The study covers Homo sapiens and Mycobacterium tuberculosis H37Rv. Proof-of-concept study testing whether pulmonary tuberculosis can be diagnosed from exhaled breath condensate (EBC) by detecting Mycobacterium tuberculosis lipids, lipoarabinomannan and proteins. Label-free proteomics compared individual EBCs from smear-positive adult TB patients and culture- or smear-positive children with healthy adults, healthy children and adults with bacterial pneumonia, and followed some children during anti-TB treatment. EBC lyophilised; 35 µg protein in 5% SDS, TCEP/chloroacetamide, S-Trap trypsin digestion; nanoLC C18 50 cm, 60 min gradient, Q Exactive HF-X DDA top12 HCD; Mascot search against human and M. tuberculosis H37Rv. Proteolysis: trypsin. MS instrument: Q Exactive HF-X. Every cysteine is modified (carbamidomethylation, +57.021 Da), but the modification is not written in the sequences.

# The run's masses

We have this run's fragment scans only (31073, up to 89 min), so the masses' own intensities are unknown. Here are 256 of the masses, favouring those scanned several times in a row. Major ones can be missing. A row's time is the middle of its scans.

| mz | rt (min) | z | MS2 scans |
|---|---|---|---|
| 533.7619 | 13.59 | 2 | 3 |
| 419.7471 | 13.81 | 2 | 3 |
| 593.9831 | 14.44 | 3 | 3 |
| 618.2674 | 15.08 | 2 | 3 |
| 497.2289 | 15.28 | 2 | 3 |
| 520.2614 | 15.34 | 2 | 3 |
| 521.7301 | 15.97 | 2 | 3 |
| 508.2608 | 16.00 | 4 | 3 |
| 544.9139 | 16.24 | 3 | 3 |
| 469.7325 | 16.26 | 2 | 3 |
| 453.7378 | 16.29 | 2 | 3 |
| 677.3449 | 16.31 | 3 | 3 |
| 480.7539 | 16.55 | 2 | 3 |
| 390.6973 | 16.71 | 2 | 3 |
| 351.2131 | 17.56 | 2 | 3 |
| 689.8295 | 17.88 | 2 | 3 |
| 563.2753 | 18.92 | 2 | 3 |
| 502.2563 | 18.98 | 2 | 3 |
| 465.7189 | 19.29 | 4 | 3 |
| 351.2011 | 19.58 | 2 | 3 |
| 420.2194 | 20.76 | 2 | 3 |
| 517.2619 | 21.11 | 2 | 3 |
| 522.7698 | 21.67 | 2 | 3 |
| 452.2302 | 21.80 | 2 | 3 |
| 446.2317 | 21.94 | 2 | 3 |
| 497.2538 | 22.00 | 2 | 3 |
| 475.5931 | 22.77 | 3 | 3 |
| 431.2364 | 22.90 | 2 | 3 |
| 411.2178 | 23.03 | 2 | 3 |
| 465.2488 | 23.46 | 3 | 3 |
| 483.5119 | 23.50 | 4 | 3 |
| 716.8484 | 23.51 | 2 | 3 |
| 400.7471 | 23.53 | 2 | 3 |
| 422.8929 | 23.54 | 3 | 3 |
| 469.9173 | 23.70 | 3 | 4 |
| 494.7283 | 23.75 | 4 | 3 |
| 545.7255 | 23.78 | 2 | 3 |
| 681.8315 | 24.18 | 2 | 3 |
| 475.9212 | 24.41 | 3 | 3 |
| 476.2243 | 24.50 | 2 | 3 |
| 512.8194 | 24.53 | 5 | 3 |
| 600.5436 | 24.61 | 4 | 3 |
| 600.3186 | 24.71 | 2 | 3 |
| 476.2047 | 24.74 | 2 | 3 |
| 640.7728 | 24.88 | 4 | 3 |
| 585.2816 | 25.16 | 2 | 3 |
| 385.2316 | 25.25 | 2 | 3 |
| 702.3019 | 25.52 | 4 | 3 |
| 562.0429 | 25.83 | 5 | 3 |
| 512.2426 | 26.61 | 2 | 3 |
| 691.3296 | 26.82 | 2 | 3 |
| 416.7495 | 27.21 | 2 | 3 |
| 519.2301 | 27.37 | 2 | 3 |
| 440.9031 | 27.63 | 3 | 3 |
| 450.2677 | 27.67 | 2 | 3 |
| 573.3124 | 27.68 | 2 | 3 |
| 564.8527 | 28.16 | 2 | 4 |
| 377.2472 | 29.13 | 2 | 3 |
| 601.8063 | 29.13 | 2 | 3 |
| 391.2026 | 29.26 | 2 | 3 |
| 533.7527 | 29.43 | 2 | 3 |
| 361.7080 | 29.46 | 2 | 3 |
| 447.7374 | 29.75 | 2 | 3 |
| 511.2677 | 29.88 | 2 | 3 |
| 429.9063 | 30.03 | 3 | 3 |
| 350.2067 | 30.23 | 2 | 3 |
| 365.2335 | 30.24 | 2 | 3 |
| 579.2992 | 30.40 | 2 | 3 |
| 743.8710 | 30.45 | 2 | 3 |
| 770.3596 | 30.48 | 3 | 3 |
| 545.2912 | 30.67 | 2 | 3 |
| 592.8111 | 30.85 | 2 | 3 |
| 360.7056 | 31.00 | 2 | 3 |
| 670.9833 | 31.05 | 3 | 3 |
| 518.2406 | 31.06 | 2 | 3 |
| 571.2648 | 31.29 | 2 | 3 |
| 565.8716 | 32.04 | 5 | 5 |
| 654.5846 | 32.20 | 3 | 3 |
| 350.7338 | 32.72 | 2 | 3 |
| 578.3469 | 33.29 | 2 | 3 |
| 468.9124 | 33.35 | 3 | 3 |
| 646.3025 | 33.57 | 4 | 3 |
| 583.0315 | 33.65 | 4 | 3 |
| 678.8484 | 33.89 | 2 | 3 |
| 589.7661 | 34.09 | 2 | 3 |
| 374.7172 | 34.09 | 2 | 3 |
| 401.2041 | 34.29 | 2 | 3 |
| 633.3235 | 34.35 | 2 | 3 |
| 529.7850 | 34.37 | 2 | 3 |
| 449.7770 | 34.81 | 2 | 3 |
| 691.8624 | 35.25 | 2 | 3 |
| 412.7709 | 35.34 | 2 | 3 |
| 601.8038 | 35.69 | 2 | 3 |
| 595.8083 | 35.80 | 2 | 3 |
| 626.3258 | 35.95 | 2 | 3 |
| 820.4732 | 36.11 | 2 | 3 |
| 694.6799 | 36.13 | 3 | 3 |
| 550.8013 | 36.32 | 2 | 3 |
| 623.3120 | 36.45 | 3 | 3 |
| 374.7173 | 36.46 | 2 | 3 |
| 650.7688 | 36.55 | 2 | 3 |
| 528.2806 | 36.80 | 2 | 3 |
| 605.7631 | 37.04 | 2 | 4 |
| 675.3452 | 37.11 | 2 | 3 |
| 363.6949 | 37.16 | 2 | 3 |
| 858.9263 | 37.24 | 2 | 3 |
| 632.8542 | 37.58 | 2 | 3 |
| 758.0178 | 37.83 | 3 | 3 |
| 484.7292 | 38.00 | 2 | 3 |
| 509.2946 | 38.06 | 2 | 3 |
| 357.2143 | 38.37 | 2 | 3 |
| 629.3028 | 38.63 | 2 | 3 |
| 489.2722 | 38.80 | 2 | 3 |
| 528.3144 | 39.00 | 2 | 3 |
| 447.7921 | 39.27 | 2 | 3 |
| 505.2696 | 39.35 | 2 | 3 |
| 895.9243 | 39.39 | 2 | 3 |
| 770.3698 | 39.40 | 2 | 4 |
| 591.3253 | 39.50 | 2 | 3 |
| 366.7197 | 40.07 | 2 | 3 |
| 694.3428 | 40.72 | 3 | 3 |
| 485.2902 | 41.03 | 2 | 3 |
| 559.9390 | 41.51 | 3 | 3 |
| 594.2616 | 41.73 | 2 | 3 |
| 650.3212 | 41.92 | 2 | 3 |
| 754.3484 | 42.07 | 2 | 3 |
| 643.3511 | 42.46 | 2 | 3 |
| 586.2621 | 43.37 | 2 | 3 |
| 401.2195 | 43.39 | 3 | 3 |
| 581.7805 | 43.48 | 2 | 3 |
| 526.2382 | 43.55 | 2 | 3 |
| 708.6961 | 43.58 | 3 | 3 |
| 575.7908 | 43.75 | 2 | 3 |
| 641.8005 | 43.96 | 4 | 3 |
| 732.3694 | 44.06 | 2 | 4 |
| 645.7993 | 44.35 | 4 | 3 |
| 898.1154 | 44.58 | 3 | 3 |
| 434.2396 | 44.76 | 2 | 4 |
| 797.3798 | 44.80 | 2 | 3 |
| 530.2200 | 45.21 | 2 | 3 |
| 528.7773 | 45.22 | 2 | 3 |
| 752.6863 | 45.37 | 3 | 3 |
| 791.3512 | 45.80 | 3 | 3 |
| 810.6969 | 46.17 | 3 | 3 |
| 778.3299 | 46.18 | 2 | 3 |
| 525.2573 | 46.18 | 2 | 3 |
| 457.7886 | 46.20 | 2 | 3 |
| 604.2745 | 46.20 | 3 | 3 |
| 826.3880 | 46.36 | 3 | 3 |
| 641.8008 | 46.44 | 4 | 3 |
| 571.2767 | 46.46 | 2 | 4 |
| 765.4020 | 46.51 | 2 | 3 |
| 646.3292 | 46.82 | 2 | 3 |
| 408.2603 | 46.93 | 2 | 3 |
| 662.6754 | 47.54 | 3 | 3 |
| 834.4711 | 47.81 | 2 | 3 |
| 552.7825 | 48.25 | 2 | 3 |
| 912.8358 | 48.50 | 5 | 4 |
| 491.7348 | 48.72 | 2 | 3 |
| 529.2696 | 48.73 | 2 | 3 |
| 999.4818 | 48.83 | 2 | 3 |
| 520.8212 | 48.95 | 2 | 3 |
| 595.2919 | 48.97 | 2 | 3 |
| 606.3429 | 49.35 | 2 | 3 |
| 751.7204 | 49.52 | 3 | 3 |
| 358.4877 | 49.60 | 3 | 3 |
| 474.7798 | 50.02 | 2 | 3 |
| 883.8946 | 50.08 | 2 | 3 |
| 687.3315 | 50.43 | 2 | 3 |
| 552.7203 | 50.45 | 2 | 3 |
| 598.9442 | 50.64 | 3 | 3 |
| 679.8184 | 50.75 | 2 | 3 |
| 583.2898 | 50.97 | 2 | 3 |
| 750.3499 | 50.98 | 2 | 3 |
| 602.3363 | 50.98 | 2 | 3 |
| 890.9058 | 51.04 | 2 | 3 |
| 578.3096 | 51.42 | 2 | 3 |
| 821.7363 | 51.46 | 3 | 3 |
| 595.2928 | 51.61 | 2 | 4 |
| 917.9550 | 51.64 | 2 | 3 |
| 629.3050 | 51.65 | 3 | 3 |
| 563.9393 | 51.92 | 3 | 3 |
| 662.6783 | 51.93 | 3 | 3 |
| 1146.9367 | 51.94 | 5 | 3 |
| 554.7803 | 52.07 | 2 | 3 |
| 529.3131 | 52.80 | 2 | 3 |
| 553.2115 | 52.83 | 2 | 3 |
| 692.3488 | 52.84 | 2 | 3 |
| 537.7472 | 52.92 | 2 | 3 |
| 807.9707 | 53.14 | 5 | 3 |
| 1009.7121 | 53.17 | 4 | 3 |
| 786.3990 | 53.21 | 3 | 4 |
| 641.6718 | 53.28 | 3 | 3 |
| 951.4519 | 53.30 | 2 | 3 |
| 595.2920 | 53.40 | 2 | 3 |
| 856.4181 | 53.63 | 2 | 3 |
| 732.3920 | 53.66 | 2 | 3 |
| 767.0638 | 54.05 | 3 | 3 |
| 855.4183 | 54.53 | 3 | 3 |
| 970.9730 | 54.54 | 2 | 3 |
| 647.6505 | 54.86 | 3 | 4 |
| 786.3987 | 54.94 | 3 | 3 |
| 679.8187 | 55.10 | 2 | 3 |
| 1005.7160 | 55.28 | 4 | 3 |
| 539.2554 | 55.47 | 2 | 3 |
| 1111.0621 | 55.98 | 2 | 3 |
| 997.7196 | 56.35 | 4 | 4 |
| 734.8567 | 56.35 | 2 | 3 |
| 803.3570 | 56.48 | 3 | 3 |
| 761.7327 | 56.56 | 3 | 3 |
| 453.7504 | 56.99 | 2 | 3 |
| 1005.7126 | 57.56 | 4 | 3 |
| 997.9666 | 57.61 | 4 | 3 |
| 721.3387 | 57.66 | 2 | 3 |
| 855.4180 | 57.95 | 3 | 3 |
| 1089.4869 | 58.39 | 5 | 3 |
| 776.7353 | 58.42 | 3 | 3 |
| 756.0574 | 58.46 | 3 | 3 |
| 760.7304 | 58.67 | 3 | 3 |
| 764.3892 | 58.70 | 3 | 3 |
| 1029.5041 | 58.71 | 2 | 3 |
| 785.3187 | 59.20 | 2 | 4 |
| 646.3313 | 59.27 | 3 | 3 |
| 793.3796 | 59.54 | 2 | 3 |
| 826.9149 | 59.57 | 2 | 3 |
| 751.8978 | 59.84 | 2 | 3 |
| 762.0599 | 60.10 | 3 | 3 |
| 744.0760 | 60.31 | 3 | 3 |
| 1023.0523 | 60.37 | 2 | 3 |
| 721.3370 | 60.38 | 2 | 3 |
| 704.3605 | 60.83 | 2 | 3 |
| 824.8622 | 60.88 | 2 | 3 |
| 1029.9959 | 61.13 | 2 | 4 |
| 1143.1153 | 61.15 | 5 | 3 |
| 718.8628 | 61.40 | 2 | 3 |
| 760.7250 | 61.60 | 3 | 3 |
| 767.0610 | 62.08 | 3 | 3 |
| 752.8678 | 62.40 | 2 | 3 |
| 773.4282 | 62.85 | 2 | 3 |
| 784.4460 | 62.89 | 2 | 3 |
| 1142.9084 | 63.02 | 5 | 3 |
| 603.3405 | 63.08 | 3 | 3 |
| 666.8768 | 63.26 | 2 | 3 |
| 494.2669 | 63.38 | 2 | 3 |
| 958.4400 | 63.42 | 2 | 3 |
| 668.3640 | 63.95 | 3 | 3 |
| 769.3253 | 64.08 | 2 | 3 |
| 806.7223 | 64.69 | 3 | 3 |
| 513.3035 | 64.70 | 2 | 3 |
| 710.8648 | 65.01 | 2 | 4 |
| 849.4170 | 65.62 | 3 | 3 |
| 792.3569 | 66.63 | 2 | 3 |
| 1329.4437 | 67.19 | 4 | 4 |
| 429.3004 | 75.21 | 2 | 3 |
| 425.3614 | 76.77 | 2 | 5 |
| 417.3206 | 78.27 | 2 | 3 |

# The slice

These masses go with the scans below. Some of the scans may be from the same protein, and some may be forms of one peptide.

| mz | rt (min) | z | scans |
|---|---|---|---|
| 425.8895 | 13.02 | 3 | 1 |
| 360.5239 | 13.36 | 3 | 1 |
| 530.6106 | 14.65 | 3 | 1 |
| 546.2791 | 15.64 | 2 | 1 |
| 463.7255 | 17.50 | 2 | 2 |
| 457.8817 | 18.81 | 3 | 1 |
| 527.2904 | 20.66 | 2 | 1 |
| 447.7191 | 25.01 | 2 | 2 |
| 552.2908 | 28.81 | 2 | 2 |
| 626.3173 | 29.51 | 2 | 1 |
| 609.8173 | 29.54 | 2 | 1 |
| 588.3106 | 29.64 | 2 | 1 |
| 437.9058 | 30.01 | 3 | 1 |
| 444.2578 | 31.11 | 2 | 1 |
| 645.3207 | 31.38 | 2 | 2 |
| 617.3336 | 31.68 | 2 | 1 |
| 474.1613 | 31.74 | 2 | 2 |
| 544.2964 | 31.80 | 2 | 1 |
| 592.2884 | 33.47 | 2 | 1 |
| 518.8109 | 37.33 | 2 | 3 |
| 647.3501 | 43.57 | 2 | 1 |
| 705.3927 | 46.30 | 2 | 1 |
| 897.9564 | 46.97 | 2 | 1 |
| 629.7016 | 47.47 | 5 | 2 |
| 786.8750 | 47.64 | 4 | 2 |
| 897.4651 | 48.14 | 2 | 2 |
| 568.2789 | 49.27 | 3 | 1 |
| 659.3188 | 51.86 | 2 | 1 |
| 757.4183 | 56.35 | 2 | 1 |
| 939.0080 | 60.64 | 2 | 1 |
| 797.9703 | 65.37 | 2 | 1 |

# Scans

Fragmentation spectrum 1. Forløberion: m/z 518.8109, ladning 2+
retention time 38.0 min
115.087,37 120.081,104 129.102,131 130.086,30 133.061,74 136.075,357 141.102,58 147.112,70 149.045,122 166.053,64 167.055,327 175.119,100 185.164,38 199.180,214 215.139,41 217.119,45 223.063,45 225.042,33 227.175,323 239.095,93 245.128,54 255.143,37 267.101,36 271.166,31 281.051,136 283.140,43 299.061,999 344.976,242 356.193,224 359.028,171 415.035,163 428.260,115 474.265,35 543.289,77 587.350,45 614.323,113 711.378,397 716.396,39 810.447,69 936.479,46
Fragment assignments: 175.119 (y1 +R) | 428.260 (y4 +GVP) | 543.289 (y5 +D) | 614.323 (y6 +A) | 711.378 (y7 +P) | 356.193 (y7(2+)) | 810.447 (y8 +V) | 227.175 (b2 +LL) | 255.143 (y2-17) | 199.180 (a2)
Putative peptide: LLVPADGVPR, high

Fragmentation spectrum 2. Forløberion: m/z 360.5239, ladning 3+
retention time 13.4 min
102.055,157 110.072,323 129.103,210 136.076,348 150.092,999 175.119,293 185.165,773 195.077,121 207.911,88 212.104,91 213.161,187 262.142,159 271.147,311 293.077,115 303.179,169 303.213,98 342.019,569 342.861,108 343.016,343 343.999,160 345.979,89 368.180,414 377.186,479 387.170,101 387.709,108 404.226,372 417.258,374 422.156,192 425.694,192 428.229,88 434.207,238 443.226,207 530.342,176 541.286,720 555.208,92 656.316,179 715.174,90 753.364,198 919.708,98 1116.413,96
Fragment assignments: 175.119 (y1 +R) | 303.179 (y3 +AG) | 404.226 (y4 +T) | 541.286 (y5 +H) | 271.147 (y5(2+)) | 656.316 (y6 +D) | 753.364 (y7 +P) | 377.186 (y7(2+)) | 434.207 (y8(2+) +N) | 213.161 (b2 +VI) | 262.142 (y5-18(2+)) | 368.180 (y7-18(2+)) | 425.694 (y8-17(2+)) | 185.165 (a2) | 212.104 (internal-NP) | 110.072 (imm. H)
Putative peptide: VINPDHTAGR, high

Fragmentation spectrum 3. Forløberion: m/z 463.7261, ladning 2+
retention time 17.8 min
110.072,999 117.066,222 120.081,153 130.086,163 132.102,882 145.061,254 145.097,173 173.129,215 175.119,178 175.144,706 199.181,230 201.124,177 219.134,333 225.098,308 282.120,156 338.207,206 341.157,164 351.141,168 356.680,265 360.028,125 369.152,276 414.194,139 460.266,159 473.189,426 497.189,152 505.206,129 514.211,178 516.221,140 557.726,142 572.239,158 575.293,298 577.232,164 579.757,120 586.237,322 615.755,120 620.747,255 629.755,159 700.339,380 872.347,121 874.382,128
Fragment assignments: 175.119 (y1 +R) | 460.266 (y3 +WV) | 575.293 (y4 +D) | 356.680 (y5(2+) +H) | 414.194 (y6(2+) +D) | 110.072 (imm. H)
Putative peptide: VDHDWVR, high

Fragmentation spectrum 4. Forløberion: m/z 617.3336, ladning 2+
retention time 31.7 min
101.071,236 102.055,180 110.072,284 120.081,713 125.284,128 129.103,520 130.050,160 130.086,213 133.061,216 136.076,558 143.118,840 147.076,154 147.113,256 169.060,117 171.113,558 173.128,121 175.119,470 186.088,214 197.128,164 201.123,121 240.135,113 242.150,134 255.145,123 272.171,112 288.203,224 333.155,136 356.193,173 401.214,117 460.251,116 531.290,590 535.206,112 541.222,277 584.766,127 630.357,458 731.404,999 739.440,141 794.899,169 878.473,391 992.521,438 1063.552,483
Fragment assignments: 175.119 (y1 +R) | 272.171 (y2 +P) | 460.251 (y4 +ST) | 531.290 (y5 +A) | 630.357 (y6 +V) | 731.404 (y7 +T) | 878.473 (y8 +F) | 992.521 (y9 +N) | 1063.552 (y10 +A) | 171.113 (b2 +AV) | 242.150 (b3 +A) | 356.193 (b4 +N) | 255.145 (y2-17) | 143.118 (a2) | 173.128 (internal-TV-28) | 186.088 (internal-AN) | 201.123 (internal-TV) | 333.155 (internal-ANF) | 120.081 (imm. F)
Putative peptide: AVANFTVASTPR, high

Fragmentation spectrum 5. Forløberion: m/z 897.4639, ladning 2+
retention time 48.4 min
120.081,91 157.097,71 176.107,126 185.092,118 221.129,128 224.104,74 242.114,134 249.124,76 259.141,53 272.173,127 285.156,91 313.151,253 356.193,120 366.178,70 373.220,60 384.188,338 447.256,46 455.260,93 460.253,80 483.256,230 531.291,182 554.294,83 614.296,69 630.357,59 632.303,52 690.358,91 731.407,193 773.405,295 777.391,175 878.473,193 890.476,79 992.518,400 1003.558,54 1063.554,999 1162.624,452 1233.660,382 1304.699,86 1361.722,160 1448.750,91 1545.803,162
Compared with scan 4, the neutral mass is about 560.26 Da heavier. The peaks in common include scan 4's y2, y4, y5, y6, y7, y8, y9 and y10.
Fragment assignments: 272.173 (y2 +PR) | 373.220 (y3 +T) | 460.253 (y4 +S) | 531.291 (y5 +A) | 630.357 (y6 +V) | 731.407 (y7 +T) | 878.473 (y8 +F) | 992.518 (y9 +N) | 1063.554 (y10 +A) | 1162.624 (y11 +V) | 1233.660 (y12 +A) | 1304.699 (y13 +A) | 1361.722 (y14 +G) | 1448.750 (y15 +S) | 1545.803 (y16 +P) | 773.405 (y16(2+)) | 249.124 (b2 +FT) | 632.303 (b7) | 356.193 (y3-17) | 614.296 (b7-18) | 221.129 (a2) | 157.097 (internal-PS-28) | 185.092 (internal-PS) | 224.104 (internal-PSG-18) | 242.114 (internal-PSG) | 285.156 (internal-VAN) | 313.151 (internal-PSGA) | 384.188 (internal-PSGAA) | 483.256 (internal-PSGAAV) | 120.081 (imm. F)
Putative peptide: FTPSGAAVANFTVASTPR, high

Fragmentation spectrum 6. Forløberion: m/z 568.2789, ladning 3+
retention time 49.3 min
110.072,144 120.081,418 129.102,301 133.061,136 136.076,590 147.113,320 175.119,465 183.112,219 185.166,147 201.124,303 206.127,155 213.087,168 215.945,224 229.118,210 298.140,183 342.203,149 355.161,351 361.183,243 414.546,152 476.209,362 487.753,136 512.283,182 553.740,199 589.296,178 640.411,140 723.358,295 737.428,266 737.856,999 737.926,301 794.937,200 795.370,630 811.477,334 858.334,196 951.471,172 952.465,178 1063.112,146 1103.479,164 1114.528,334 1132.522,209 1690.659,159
Fragment assignments: 175.119 (y1 +R) | 361.183 (y3 +AD) | 476.209 (y4 +D) | 589.296 (y5 +L) | 1132.522 (y10) | 737.856 (y12(2+) +WR) | 795.370 (y13(2+) +D) | 229.118 (b2 +ID) | 951.471 (b8) | 1114.528 (b9 +Y) | 201.124 (a2) | 136.076 (imm. Y)
Putative peptide: IDWRPPADYLDADR, high

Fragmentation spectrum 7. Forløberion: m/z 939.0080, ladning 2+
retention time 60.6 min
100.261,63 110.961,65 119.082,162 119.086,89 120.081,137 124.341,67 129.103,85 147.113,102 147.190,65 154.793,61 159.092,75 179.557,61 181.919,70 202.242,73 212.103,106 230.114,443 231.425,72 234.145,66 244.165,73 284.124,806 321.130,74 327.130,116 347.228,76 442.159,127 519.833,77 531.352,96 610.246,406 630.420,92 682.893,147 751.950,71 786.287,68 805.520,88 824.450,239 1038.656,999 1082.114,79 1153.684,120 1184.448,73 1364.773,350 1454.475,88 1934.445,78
Fragment assignments: 147.113 (y1 +K) | 234.145 (y2 +S) | 347.228 (y3 +L) | 531.352 (y5 +AI) | 630.420 (y6 +V) | 1038.656 (y10) | 519.833 (y10(2+)) | 1153.684 (y11 +D) | 1364.773 (y13 +PN) | 682.893 (y13(2+)) | 824.450 (y16(2+) +PAD) | 230.114 (b2 +TQ) | 129.103 (y1-18) | 212.103 (b2-18) | 284.124 (internal-PAD) | 327.130 (internal-DPN) | 442.159 (internal-DPND) | 610.246 (internal-PADPND)
Putative peptide: TQPADPNDPPTIVAILSK, high

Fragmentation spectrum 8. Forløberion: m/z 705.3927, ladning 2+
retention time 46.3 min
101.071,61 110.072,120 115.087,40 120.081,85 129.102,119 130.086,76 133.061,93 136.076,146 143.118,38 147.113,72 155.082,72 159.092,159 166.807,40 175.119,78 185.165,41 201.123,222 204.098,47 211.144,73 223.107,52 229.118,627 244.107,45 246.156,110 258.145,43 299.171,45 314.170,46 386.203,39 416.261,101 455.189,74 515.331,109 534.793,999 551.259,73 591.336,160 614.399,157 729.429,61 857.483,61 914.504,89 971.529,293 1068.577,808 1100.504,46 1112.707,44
Fragment assignments: 175.119 (y1 +R) | 246.156 (y2 +A) | 416.261 (y4 +GI) | 515.331 (y5 +V) | 614.399 (y6 +V) | 729.429 (y7 +D) | 857.483 (y8 +Q) | 914.504 (y9 +G) | 971.529 (y10 +G) | 1068.577 (y11 +P) | 534.793 (y11(2+)) | 591.336 (y12(2+) +L) | 229.118 (b2 +VE) | 201.123 (a2) | 155.082 (internal-PG) | 211.144 (internal-LP) | 314.170 (internal-DVV) | 455.189 (internal-PGGQD) | 101.071 (imm. Q)
Putative peptide: VELPGGQDVVGIAR, high

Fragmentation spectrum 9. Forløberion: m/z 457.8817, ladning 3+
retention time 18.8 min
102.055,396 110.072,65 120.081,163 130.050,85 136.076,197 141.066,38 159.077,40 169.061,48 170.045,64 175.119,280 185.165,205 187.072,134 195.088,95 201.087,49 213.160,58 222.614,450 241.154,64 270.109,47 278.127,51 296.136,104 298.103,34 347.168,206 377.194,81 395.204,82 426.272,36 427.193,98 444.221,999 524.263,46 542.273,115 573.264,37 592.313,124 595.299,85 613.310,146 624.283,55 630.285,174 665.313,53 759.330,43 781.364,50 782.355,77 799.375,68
Fragment assignments: 175.119 (y1 +R) | 347.168 (y3 +GD) | 444.221 (y4 +P) | 222.614 (y4(2+)) | 573.264 (y5 +E) | 630.285 (y6 +G) | 759.330 (y7 +E) | 195.088 (b2 +GH) | 296.136 (b3 +T) | 395.204 (b4 +V) | 542.273 (b5 +F) | 613.310 (b6 +A) | 799.375 (b8 +EG) | 427.193 (y4-17) | 278.127 (b3-18) | 377.194 (b4-18) | 524.263 (b5-18) | 595.299 (b6-18) | 781.364 (b8-18) | 159.077 (internal-EG-28) | 169.061 (internal-EG-18) | 187.072 (internal-EG) | 201.087 (internal-AE) | 270.109 (internal-PGD) | 102.055 (imm. E) | 110.072 (imm. H) | 120.081 (imm. F)
Putative peptide: GHTVFAEGEPGDR, high

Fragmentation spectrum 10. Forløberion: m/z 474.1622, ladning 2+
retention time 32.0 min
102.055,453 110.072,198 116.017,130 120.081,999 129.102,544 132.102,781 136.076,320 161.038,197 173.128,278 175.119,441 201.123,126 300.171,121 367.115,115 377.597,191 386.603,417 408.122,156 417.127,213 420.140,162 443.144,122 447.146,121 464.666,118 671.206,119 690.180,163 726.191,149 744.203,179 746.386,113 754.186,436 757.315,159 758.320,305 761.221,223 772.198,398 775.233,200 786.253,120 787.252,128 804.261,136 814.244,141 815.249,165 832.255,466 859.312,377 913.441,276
Fragment assignments: none
Putative peptide: no confident match

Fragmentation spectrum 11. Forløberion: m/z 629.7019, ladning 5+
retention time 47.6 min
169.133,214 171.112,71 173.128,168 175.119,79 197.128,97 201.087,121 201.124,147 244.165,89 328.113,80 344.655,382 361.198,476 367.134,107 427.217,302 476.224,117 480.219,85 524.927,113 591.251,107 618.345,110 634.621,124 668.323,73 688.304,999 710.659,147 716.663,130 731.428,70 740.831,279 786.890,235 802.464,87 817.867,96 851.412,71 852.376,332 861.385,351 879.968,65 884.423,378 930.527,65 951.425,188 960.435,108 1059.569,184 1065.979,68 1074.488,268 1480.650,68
Fragment assignments: 175.119 (y1 +R) | 361.198 (y2 +W) | 476.224 (y3 +D) | 591.251 (y4 +D) | 688.304 (y5 +P) | 344.655 (y5(2+)) | 884.423 (y7 +PV) | 367.134 (b3 +DNH) | 480.219 (b4 +I) | 1480.650 (b13) | 740.831 (b13(2+)) | 817.867 (b15(2+) +PG) | 861.385 (b16(2+) +S) | 960.435 (b18(2+) +PT) | 1074.488 (b20(2+) +ID) | 716.663 (b20(3+)) | 852.376 (b16-18(2+)) | 951.425 (b18-18(2+)) | 1065.979 (b20-17(2+)) | 169.133 (internal-PV-28) | 197.128 (internal-PV) | 328.113 (internal-PDD) | 427.217 (internal-ETPV)
Putative peptide: DNHIQETPVHHGDPGSPTIDLPVPDDWR, fairly high
Further peaks fit a co-eluting peptide: TVEQAIAELSAK/2 at m/z 630.35, with 201.124 (b2) | 618.345 (y6) | 731.428 (y7) | 802.464 (y8) | 930.527 (y9) | 1059.569 (y10)

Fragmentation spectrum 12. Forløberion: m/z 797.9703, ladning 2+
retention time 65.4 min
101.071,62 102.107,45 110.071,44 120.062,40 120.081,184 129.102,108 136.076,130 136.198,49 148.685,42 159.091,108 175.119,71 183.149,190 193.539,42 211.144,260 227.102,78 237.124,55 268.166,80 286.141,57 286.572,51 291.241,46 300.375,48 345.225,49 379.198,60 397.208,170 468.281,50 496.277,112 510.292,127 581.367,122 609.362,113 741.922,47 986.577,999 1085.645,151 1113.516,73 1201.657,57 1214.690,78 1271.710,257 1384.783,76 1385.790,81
Fragment assignments: 175.119 (y1 +R) | 345.225 (y3 +GL) | 986.577 (y9) | 1085.645 (y10 +V) | 1214.690 (y11 +E) | 1271.710 (y12 +G) | 1384.783 (y13 +L) | 211.144 (b2 +LP) | 510.292 (b5 +LGE) | 609.362 (b6 +V) | 183.149 (a2) | 581.367 (a6) | 268.166 (internal-PLG) | 286.141 (internal-GEV) | 397.208 (internal-PLGE) | 496.277 (internal-PLGEV) | 101.071 (imm. Q) | 120.081 (imm. F) | 1385.790 (y13 isotope)
Putative peptide: LPLGEVPGQVFIGLR, high

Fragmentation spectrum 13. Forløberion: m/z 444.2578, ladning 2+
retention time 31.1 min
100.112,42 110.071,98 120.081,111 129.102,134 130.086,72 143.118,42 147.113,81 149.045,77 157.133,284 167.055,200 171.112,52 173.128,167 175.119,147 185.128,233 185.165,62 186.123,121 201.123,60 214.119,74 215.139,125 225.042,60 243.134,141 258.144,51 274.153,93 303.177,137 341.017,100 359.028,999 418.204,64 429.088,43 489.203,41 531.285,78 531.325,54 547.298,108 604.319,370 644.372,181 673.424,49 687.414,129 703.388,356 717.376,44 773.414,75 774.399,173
Fragment assignments: 175.119 (y1 +R) | 547.298 (y4 +PQF) | 274.153 (y4(2+)) | 604.319 (y5 +G) | 703.388 (y6 +V) | 185.128 (b2 +AL) | 157.133 (a2) | 120.081 (imm. F)
Putative peptide: ALVGPQFR, high

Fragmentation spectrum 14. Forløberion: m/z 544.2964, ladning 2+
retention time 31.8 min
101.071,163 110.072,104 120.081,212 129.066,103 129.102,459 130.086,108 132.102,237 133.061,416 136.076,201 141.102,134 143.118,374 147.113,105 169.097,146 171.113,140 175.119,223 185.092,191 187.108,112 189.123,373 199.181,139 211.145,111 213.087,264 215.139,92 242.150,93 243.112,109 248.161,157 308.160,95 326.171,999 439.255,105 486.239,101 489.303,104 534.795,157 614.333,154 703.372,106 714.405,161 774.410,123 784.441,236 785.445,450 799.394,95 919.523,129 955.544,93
Fragment assignments: 175.119 (y1 +R) | 703.372 (y7) | 774.410 (y8 +A) | 129.066 (b2 +AG) | 614.333 (y6-18) | 308.160 (y6-17(2+)) | 101.071 (a2) | 534.795 (prec-18(2+))
Putative peptide: AGALAAAIDGTR at M+1, low

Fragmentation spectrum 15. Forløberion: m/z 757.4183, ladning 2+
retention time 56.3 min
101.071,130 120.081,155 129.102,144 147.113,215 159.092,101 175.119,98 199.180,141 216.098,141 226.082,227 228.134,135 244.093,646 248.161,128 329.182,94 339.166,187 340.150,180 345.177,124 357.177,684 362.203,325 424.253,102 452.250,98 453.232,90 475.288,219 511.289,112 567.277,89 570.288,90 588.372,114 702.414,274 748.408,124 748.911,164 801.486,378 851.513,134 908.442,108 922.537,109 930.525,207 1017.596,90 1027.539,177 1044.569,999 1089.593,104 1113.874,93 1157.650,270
Fragment assignments: 147.113 (y1 +K) | 248.161 (y2 +T) | 362.203 (y3 +N) | 475.288 (y4 +L) | 588.372 (y5 +L) | 702.414 (y6 +N) | 801.486 (y7 +V) | 930.525 (y8 +E) | 1044.569 (y9 +N) | 1157.650 (y10 +I) | 244.093 (b2 +QD) | 357.177 (b3 +L) | 129.102 (y1-18) | 345.177 (y3-17) | 1027.539 (y9-17) | 226.082 (b2-18) | 339.166 (b3-18) | 340.150 (b3-17) | 452.250 (b4-18) | 453.232 (b4-17) | 567.277 (b5-17) | 908.442 (b8-18) | 101.071 (a1) | 216.098 (a2) | 329.182 (a3) | 748.408 (prec-18(2+)) | 228.134 (internal-IN) | 748.911 (prec-18(2+) isotope)
Putative peptide: QDLINEVNLLNTK, high

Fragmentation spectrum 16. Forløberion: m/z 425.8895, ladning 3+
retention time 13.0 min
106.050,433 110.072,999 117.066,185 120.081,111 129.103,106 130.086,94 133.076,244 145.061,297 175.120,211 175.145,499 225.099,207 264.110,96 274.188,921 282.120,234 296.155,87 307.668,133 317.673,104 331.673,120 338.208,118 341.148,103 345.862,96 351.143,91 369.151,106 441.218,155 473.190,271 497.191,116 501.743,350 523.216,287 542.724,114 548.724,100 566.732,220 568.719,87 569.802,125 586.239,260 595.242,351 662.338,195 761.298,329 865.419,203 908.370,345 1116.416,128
Fragment assignments: 175.120 (y1 +R) | 274.188 (y2 +V) | 307.668 (y5(2+) +PQD) | 569.802 (y10(2+)) | 296.155 (b5(2+)) | 662.338 (b6 +A) | 331.673 (b6(2+)) | 501.743 (b9(2+) +PQD) | 341.148 (internal-PQD) | 110.072 (imm. H)
Putative peptide: HERPAAPQDVR, high

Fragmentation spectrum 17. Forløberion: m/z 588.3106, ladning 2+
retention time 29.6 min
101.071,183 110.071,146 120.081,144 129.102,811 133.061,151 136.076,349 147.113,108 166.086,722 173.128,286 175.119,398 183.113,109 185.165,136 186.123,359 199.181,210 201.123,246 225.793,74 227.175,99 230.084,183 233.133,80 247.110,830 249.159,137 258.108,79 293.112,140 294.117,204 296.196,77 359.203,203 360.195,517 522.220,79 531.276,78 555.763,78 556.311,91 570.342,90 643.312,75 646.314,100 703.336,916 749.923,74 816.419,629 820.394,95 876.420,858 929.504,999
Fragment assignments: 175.119 (y1 +R) | 359.203 (y3 +PS) | 646.314 (y6 +SAE) | 703.336 (y7 +G) | 816.419 (y8 +L) | 929.504 (y9 +L) | 247.110 (b2 +VM[Oxidation]) | 360.195 (b3 +L) | 183.113 (b2-64) | 296.196 (b3-64) | 556.311 (prec-64(2+)) | 199.181 (internal-LL-28) | 227.175 (internal-LL)
Putative peptide: VM[Oxidation]LLGSAEPSR, fairly high

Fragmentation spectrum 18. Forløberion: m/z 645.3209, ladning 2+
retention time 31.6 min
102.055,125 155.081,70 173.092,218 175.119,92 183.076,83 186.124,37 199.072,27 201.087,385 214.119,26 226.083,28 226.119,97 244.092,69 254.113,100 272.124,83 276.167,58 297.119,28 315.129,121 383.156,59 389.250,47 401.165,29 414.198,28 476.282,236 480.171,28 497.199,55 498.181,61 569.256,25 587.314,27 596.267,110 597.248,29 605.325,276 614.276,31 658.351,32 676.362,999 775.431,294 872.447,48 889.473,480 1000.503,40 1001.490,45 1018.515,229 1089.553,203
Fragment assignments: 175.119 (y1 +R) | 276.167 (y2 +T) | 389.250 (y3 +L) | 476.282 (y4 +S) | 605.325 (y5 +E) | 676.362 (y6 +A) | 775.431 (y7 +V) | 889.473 (y8 +N) | 1018.515 (y9 +E) | 1089.553 (y10 +A) | 201.087 (b2 +EA) | 272.124 (b3 +A) | 401.165 (b4 +E) | 614.276 (b6 +NV) | 587.314 (y5-18) | 658.351 (y6-18) | 872.447 (y8-17) | 1000.503 (y9-18) | 1001.490 (y9-17) | 183.076 (b2-18) | 254.113 (b3-18) | 383.156 (b4-18) | 497.199 (b5-18) | 498.181 (b5-17) | 596.267 (b6-18) | 597.248 (b6-17) | 102.055 (a1) | 173.092 (a2) | 186.124 (internal-NV-28) | 214.119 (internal-NV) | 226.083 (internal-EN-18) | 244.092 (internal-EN) | 297.119 (internal-AEN-18) | 315.129 (internal-AEN) | 414.198 (internal-AENV)
Putative peptide: EAAENVAESLTR, high

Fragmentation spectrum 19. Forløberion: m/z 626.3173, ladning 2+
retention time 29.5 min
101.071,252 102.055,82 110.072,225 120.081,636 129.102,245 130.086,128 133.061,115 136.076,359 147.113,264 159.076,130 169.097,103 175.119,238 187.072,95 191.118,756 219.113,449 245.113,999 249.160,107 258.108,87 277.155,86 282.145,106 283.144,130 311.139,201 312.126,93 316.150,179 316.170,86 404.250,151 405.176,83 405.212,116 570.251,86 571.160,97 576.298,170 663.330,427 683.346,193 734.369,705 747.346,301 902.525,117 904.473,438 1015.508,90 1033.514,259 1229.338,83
Fragment assignments: 147.113 (y1 +K) | 404.250 (y4 +GTV) | 576.298 (y6 +GD) | 663.330 (y7 +S) | 734.369 (y8 +A) | 904.473 (y10 +GI) | 1033.514 (y11 +E) | 219.113 (b2 +AF) | 405.176 (b4 +EG) | 129.102 (y1-18) | 130.086 (y1-17) | 1015.508 (y11-18) | 191.118 (a2) | 159.076 (internal-AS) | 187.072 (internal-EG) | 102.055 (imm. E) | 120.081 (imm. F)
Putative peptide: AFEGIASGDGTVK, high

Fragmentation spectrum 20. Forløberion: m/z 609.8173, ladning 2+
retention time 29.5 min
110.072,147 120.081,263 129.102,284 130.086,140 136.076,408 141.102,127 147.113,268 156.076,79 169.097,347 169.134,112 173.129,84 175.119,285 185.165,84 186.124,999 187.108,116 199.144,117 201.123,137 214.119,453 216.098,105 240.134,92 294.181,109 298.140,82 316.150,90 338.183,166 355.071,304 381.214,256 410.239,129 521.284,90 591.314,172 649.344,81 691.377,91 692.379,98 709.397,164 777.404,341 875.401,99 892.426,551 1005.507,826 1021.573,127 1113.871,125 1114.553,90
Fragment assignments: 175.119 (y1 +R) | 521.284 (y4 +FAQ) | 649.344 (y5 +Q) | 777.404 (y6 +Q) | 892.426 (y7 +D) | 1005.507 (y8 +I) | 214.119 (b2 +NV) | 875.401 (y7-17) | 186.124 (a2) | 120.081 (imm. F)
Putative peptide: NVIDQQFAQR, high

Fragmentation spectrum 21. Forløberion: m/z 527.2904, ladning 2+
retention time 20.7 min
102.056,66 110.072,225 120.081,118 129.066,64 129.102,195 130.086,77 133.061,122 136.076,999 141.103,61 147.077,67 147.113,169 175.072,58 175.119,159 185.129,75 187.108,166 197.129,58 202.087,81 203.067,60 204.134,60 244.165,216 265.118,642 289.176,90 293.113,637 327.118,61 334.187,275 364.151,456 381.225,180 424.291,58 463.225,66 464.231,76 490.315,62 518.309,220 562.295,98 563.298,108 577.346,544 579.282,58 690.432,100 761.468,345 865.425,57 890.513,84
Fragment assignments: 147.113 (y1 +K) | 244.165 (y2 +P) | 381.225 (y3 +H) | 577.346 (y5 +PV) | 289.176 (y5(2+)) | 690.432 (y6 +L) | 761.468 (y7 +A) | 890.513 (y8 +E) | 293.113 (b2 +YE) | 364.151 (b3 +A) | 129.102 (y1-18) | 130.086 (y1-17) | 265.118 (a2) | 185.129 (internal-AL) | 197.129 (internal-PV) | 334.187 (internal-PVH) | 102.056 (imm. E) | 110.072 (imm. H) | 136.076 (imm. Y)
Putative peptide: YEALPVHPK, high

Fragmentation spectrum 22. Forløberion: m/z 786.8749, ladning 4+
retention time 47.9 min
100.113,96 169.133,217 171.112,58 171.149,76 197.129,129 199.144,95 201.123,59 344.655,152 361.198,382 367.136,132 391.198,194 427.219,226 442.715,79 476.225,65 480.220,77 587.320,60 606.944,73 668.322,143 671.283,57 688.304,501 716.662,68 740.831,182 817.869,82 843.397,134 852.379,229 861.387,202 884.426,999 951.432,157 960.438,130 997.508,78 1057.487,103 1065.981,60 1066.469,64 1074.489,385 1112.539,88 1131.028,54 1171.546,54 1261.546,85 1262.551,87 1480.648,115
Same neutral mass as scan 11, in a different charge state and at about the same time. The peaks in common include scan 11's b18(2+), b20(2+), b20(3+), y2, y3, y5, y5(2+) and y7.
Fragment assignments: 361.198 (y2 +WR) | 476.225 (y3 +D) | 688.304 (y5 +PD) | 344.655 (y5(2+)) | 884.426 (y7 +PV) | 442.715 (y7(2+)) | 997.508 (y8 +L) | 1112.539 (y9 +D) | 367.136 (b3 +DNH) | 480.220 (b4 +I) | 1171.546 (b10) | 1480.648 (b13 +HGD) | 740.831 (b13(2+)) | 817.869 (b15(2+) +PG) | 861.387 (b16(2+) +S) | 606.944 (b17(3+) +P) | 960.438 (b18(2+) +T) | 1074.489 (b20(2+) +ID) | 716.662 (b20(3+)) | 1131.028 (b21(2+) +L) | 671.283 (y5-17) | 852.379 (b16-18(2+)) | 951.432 (b18-18(2+)) | 1065.981 (b20-17(2+)) | 169.133 (internal-PV-28) | 197.129 (internal-PV) | 427.219 (internal-ETPV)
Putative peptide: DNHIQETPVHHGDPGSPTIDLPVPDDWR, high

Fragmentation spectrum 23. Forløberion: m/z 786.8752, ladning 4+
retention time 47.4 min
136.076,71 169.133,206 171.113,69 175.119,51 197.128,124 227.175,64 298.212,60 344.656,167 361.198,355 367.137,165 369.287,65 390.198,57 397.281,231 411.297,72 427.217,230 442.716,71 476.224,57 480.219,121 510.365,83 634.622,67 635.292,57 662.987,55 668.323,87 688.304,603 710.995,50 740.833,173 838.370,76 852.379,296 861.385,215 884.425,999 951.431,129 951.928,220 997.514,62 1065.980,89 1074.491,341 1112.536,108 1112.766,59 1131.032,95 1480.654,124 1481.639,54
Same precursor as scan 22. Shared peaks include that scan's y2, y3, y5, y5(2+), y7, y7(2+), y8 and y9.
Fragment assignments: 175.119 (y1 +R) | 361.198 (y2 +W) | 476.224 (y3 +D) | 688.304 (y5 +PD) | 344.656 (y5(2+)) | 884.425 (y7 +PV) | 442.716 (y7(2+)) | 997.514 (y8 +L) | 1112.536 (y9 +D) | 367.137 (b3 +DNH) | 480.219 (b4 +I) | 838.370 (b7 +QET) | 1480.654 (b13) | 740.833 (b13(2+)) | 861.385 (b16(2+) +PGS) | 1074.491 (b20(2+)) | 1131.032 (b21(2+) +L) | 852.379 (b16-18(2+)) | 951.431 (b18-18(2+)) | 951.928 (b18-17(2+)) | 1065.980 (b20-17(2+)) | 169.133 (internal-PV-28) | 197.128 (internal-PV) | 427.217 (internal-ETPV)
Putative peptide: DNHIQETPVHHGDPGSPTIDLPVPDDWR, fairly high

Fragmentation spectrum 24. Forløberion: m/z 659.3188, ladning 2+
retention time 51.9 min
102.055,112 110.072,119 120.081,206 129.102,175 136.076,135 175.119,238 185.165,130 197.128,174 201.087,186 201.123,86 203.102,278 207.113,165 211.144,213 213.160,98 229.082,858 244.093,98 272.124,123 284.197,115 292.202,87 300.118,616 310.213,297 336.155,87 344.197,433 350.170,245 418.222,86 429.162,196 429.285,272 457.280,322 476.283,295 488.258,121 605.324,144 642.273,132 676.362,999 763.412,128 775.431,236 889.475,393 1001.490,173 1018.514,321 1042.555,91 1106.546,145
Relative to scan 18, the neutral mass is about 28.00 Da heavier. Recurring here: scan 18's y1, y4, y5, y6, y7, y8 and y9. Shifted by that mass: that scan's b2 to 229.082, b3 to 300.118, b4 to 429.162, b6 to 642.273.
Fragment assignments: 175.119 (y1 +R) | 476.283 (y4 +SLT) | 605.324 (y5 +E) | 676.362 (y6 +A) | 775.431 (y7 +V) | 889.475 (y8 +N) | 1018.514 (y9 +E) | 229.082 (b2 +[Formyl]-EA) | 300.118 (b3 +A) | 429.162 (b4 +E) | 642.273 (b6 +NV) | 1001.490 (y9-17) | 201.087 (a2) | 272.124 (a3) | 201.123 (internal-SL) | 244.093 (internal-EN) | 102.055 (imm. E)
Putative peptide: [Formyl]-EAAENVAESLTR, fairly high

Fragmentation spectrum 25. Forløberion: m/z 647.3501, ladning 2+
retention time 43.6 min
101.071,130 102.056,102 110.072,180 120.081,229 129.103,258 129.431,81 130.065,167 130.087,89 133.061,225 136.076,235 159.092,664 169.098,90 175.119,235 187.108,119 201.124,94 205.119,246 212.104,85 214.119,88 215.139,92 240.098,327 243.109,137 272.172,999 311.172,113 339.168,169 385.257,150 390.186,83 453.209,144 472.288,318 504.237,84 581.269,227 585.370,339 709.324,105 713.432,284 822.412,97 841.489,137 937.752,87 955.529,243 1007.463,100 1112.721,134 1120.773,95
Fragment assignments: 175.119 (y1 +R) | 272.172 (y2 +P) | 385.257 (y3 +I) | 472.288 (y4 +S) | 585.370 (y5 +L) | 713.432 (y6 +Q) | 841.489 (y7 +Q) | 955.529 (y8 +N) | 240.098 (b2 +[Gln->pyro-Glu]-QQ) | 339.168 (b3 +V) | 453.209 (b4 +N) | 581.269 (b5 +Q) | 709.324 (b6 +Q) | 822.412 (b7 +L) | 212.104 (a2) | 311.172 (a3) | 201.124 (internal-LS) | 214.119 (internal-VN) | 243.109 (internal-NQ) | 101.071 (imm. Q)
Putative peptide: [Gln->pyro-Glu]-QQVNQQLSIPR, high

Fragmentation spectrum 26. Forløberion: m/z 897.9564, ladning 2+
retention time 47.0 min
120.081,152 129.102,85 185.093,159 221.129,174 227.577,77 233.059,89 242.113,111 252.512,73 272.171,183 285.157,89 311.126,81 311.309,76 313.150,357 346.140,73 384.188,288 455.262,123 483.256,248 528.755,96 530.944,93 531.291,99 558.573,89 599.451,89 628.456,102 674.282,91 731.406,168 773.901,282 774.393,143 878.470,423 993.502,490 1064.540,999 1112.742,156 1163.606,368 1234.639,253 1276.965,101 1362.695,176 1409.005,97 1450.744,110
Relative to scan 5, the neutral mass is about 0.99 Da heavier. Recurring here: that scan's y2, y5, y7 and y8. Shifted by that mass: scan 5's y9 to 993.502, y10 to 1064.540, y11 to 1163.606, y12 to 1234.639, y14 to 1362.695.
Fragment assignments: 272.171 (y2 +PR) | 531.291 (y5 +AST) | 731.406 (y7 +TV) | 878.470 (y8 +F) | 993.502 (y9 +N[Deamidated]) | 1064.540 (y10 +A) | 1163.606 (y11 +V) | 1234.639 (y12 +A) | 1362.695 (y14 +GA) | 773.901 (y16(2+) +PS) | 221.129 (a2) | 185.093 (internal-PS) | 242.113 (internal-PSG) | 313.150 (internal-PSGA) | 384.188 (internal-PSGAA) | 483.256 (internal-PSGAAV) | 120.081 (imm. F)
Putative peptide: FTPSGAAVAN[Deamidated]FTVASTPR, high

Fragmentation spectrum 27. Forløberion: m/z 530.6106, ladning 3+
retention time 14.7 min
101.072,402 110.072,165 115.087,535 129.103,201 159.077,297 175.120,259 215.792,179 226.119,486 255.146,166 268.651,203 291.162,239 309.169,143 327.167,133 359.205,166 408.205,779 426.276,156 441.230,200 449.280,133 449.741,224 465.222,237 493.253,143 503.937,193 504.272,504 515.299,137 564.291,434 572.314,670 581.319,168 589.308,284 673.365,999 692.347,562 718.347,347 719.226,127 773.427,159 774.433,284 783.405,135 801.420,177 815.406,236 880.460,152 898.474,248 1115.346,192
Fragment assignments: 175.120 (y1 +R) | 359.205 (y3 +SP) | 515.299 (y5 +GV) | 572.314 (y6 +G) | 673.365 (y7 +T) | 801.420 (y8 +Q) | 898.474 (y9 +P) | 449.741 (y9(2+)) | 465.222 (b5) | 564.291 (b6 +V) | 692.347 (b7 +Q) | 255.146 (y2-17) | 783.405 (y8-18) | 880.460 (y9-18) | 441.230 (y9-17(2+)) | 115.087 (a2) | 159.077 (internal-TG) | 226.119 (internal-QP) | 327.167 (internal-PQT) | 493.253 (internal-HQVQ) | 101.072 (imm. Q) | 110.072 (imm. H)
Putative peptide: AAGHQVQPQTGGVSPR, high

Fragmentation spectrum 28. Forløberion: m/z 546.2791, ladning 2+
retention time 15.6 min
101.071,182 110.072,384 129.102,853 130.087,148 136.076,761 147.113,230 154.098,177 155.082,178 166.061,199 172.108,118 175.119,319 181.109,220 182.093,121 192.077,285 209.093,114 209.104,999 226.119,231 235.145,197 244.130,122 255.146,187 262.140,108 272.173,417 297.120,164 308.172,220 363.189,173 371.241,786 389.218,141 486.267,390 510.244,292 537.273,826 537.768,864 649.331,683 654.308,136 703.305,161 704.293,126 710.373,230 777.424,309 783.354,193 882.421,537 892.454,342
Fragment assignments: 175.119 (y1 +R) | 272.173 (y2 +P) | 371.241 (y3 +V) | 486.267 (y4 +D) | 649.331 (y5 +Y) | 777.424 (y6 +K) | 389.218 (y6(2+)) | 892.454 (y7 +D) | 255.146 (y2-17) | 182.093 (b2-18) | 297.120 (b3-18) | 703.305 (b6-18) | 704.293 (b6-17) | 101.071 (a1) | 172.108 (a2) | 537.273 (prec-18(2+)) | 537.768 (prec-17(2+)) | 244.130 (internal-DK) | 136.076 (imm. Y)
Putative peptide: QADKYDVPR, high

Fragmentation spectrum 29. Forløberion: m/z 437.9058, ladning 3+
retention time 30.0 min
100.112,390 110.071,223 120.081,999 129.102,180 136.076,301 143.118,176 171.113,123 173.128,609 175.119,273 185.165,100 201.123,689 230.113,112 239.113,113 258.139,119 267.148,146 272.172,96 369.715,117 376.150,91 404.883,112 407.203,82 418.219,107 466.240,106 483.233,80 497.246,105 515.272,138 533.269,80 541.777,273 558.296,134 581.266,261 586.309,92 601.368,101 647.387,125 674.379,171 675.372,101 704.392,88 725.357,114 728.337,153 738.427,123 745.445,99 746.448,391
Fragment assignments: 175.119 (y1 +R) | 601.368 (y5) | 738.427 (y6 +H) | 369.715 (y6(2+)) | 558.296 (y9(2+) +YDV) | 404.883 (y10(3+) +P) | 110.071 (imm. H) | 136.076 (imm. Y)
Putative peptide: VPYDVHEVVVR, fairly high

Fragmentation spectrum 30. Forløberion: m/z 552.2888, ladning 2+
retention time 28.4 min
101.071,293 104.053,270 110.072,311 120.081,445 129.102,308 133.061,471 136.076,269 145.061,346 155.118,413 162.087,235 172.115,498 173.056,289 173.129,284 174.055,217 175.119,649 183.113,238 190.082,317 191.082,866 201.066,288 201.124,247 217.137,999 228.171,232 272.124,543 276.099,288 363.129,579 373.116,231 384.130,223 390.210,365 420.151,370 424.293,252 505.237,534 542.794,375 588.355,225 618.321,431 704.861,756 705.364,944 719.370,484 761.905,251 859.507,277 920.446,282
Fragment assignments: 175.119 (y1 +R) | 390.210 (y4 +GAS) | 505.237 (y5 +D) | 618.321 (y6 +L) | 719.370 (y7 +T) | 272.124 (b3 +VGD) | 129.102 (a2)
Putative peptide: VGDLTLDGASR, high

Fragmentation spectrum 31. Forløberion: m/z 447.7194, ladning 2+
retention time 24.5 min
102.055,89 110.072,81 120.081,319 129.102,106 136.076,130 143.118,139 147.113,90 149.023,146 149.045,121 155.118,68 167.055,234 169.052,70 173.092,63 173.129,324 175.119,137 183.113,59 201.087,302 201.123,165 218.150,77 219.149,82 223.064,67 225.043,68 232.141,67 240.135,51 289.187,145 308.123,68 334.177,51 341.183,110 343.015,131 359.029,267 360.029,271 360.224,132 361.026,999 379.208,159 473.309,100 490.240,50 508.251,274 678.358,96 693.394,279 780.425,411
Fragment assignments: 175.119 (y1 +R) | 232.141 (y2 +G) | 379.208 (y3 +F) | 508.251 (y4 +E) | 678.358 (y6 +GI) | 490.240 (y4-18) | 102.055 (a1) | 120.081 (imm. F)
Putative peptide: ESGIEFGR, high
Further peaks fit a co-eluting peptide: LSGYLAAAK/2 at m/z 447.26, with 147.113 (y1) | 201.123 (b2) | 218.150 (y2) | 289.187 (y3) | 360.224 (y4) | 473.309 (y5) | 693.394 (y7) | 780.425 (y8)

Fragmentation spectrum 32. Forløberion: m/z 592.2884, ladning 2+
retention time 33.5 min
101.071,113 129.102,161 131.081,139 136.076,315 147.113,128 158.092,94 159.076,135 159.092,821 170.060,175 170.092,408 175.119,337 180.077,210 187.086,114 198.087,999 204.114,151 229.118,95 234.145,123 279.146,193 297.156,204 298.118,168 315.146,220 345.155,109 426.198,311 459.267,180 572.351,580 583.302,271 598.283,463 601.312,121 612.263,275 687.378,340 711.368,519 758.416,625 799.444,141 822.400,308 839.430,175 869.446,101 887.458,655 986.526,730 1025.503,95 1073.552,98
Fragment assignments: 147.113 (y1 +K) | 234.145 (y2 +S) | 598.283 (y6) | 711.368 (y7 +L) | 839.430 (y8 +Q) | 1025.503 (y9 +W) | 159.076 (b2 +SA) | 345.155 (b3 +W) | 129.102 (y1-18) | 822.400 (y8-17) | 131.081 (a2) | 101.071 (imm. Q) | 136.076 (imm. Y) | 159.092 (imm. W)
Putative peptide: SAWQLGGSYSK, high

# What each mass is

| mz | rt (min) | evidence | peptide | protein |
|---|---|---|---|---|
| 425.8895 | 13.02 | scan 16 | HERPAAPQDVR | purT |
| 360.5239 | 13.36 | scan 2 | VINPDHTAGR | purT |
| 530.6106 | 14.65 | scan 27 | AAGHQVQPQTGGVSPR | purT |
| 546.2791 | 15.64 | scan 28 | QADKYDVPR | fusA |
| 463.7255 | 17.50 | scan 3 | VDHDWVR | Rv3633 |
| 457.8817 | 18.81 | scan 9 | GHTVFAEGEPGDR | crp |
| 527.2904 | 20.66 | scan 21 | YEALPVHPK | Rv3633 |
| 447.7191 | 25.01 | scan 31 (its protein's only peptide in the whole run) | ESGIEFGR | Conserved protein (O53531) (rests on one peptide) |
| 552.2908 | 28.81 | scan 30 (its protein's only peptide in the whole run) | VGDLTLDGASR | trcR (rests on one peptide) |
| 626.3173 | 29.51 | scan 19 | AFEGIASGDGTVK | bacA |
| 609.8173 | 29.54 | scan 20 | NVIDQQFAQR | iniC |
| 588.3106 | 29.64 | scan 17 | VM[Oxidation]LLGSAEPSR | purT |
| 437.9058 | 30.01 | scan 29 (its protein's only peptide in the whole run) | VPYDVHEVVVR | accD1 (rests on one peptide) |
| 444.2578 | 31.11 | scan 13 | ALVGPQFR | Rv0738 |
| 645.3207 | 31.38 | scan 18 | EAAENVAESLTR | ssb |
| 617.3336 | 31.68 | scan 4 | AVANFTVASTPR | ssb |
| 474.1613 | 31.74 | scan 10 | unassigned | - |
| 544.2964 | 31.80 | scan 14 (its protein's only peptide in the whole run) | AGALAAAIDGTR at M+1 (only a guess) | pknK, if the peptide is right (rests on one peptide) |
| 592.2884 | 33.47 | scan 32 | SAWQLGGSYSK | lpqN |
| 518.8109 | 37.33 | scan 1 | LLVPADGVPR | iniC |
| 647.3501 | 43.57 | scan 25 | [Gln->pyro-Glu]-QQVNQQLSIPR | Rv3633 |
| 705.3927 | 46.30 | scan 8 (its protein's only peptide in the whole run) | VELPGGQDVVGIAR | birA (rests on one peptide) |
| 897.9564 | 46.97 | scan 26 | FTPSGAAVAN[Deamidated]FTVASTPR | ssb |
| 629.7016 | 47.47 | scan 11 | DNHIQETPVHHGDPGSPTIDLPVPDDWR | lpqN |
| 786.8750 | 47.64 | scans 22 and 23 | DNHIQETPVHHGDPGSPTIDLPVPDDWR | lpqN |
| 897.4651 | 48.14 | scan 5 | FTPSGAAVANFTVASTPR | ssb |
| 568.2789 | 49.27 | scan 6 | IDWRPPADYLDADR | Rv3633 |
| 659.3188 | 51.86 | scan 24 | [Formyl]-EAAENVAESLTR | ssb |
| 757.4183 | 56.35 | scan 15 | QDLINEVNLLNTK | rsdA |
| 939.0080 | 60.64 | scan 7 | TQPADPNDPPTIVAILSK | lpqN |
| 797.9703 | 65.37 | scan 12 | LPLGEVPGQVFIGLR | Rv0738 |

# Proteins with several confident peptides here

- Scans 1 and 20: 2 peptides of Isoniazid-induced protein IniC (iniC, P9WJ95, Mycobacterium tuberculosis). These scans cover residues 161-170 and 347-356 of its 493 residues.
- Scans 2, 16, 17 and 27: 4 peptides of Phosphoribosylglycinamide formyltransferase 2 (purT, P95197, Mycobacterium tuberculosis). These scans cover residues 16-26, 28-38, 197-212 and 349-358 of its 419 residues.
- Scans 3, 6, 21 and 25: 4 peptides of Uncharacterized protein Rv3633 (Rv3633, P9WI89, Mycobacterium tuberculosis). These scans cover residues 70-76, 87-95, 225-235 and 261-274 of its 291 residues.
- Scans 4, 5, 18, 24 and 26: 3 peptides of Single-stranded DNA-binding protein (ssb, P9WGD5, Mycobacterium tuberculosis). These scans cover residues 21-38 and 62-73 of its 164 residues.
- Scans 7, 11, 22, 23 and 32: 3 peptides of Lipoprotein LpqN (lpqN, O53780, Mycobacterium tuberculosis). These scans cover residues 67-94, 110-127 and 166-176 of its 228 residues.
- Scans 12 and 13: 2 peptides of Uncharacterized protein Rv0738 (Rv0738, P9WKS3, Mycobacterium tuberculosis). These scans cover residues 95-109 and 144-151 of its 182 residues.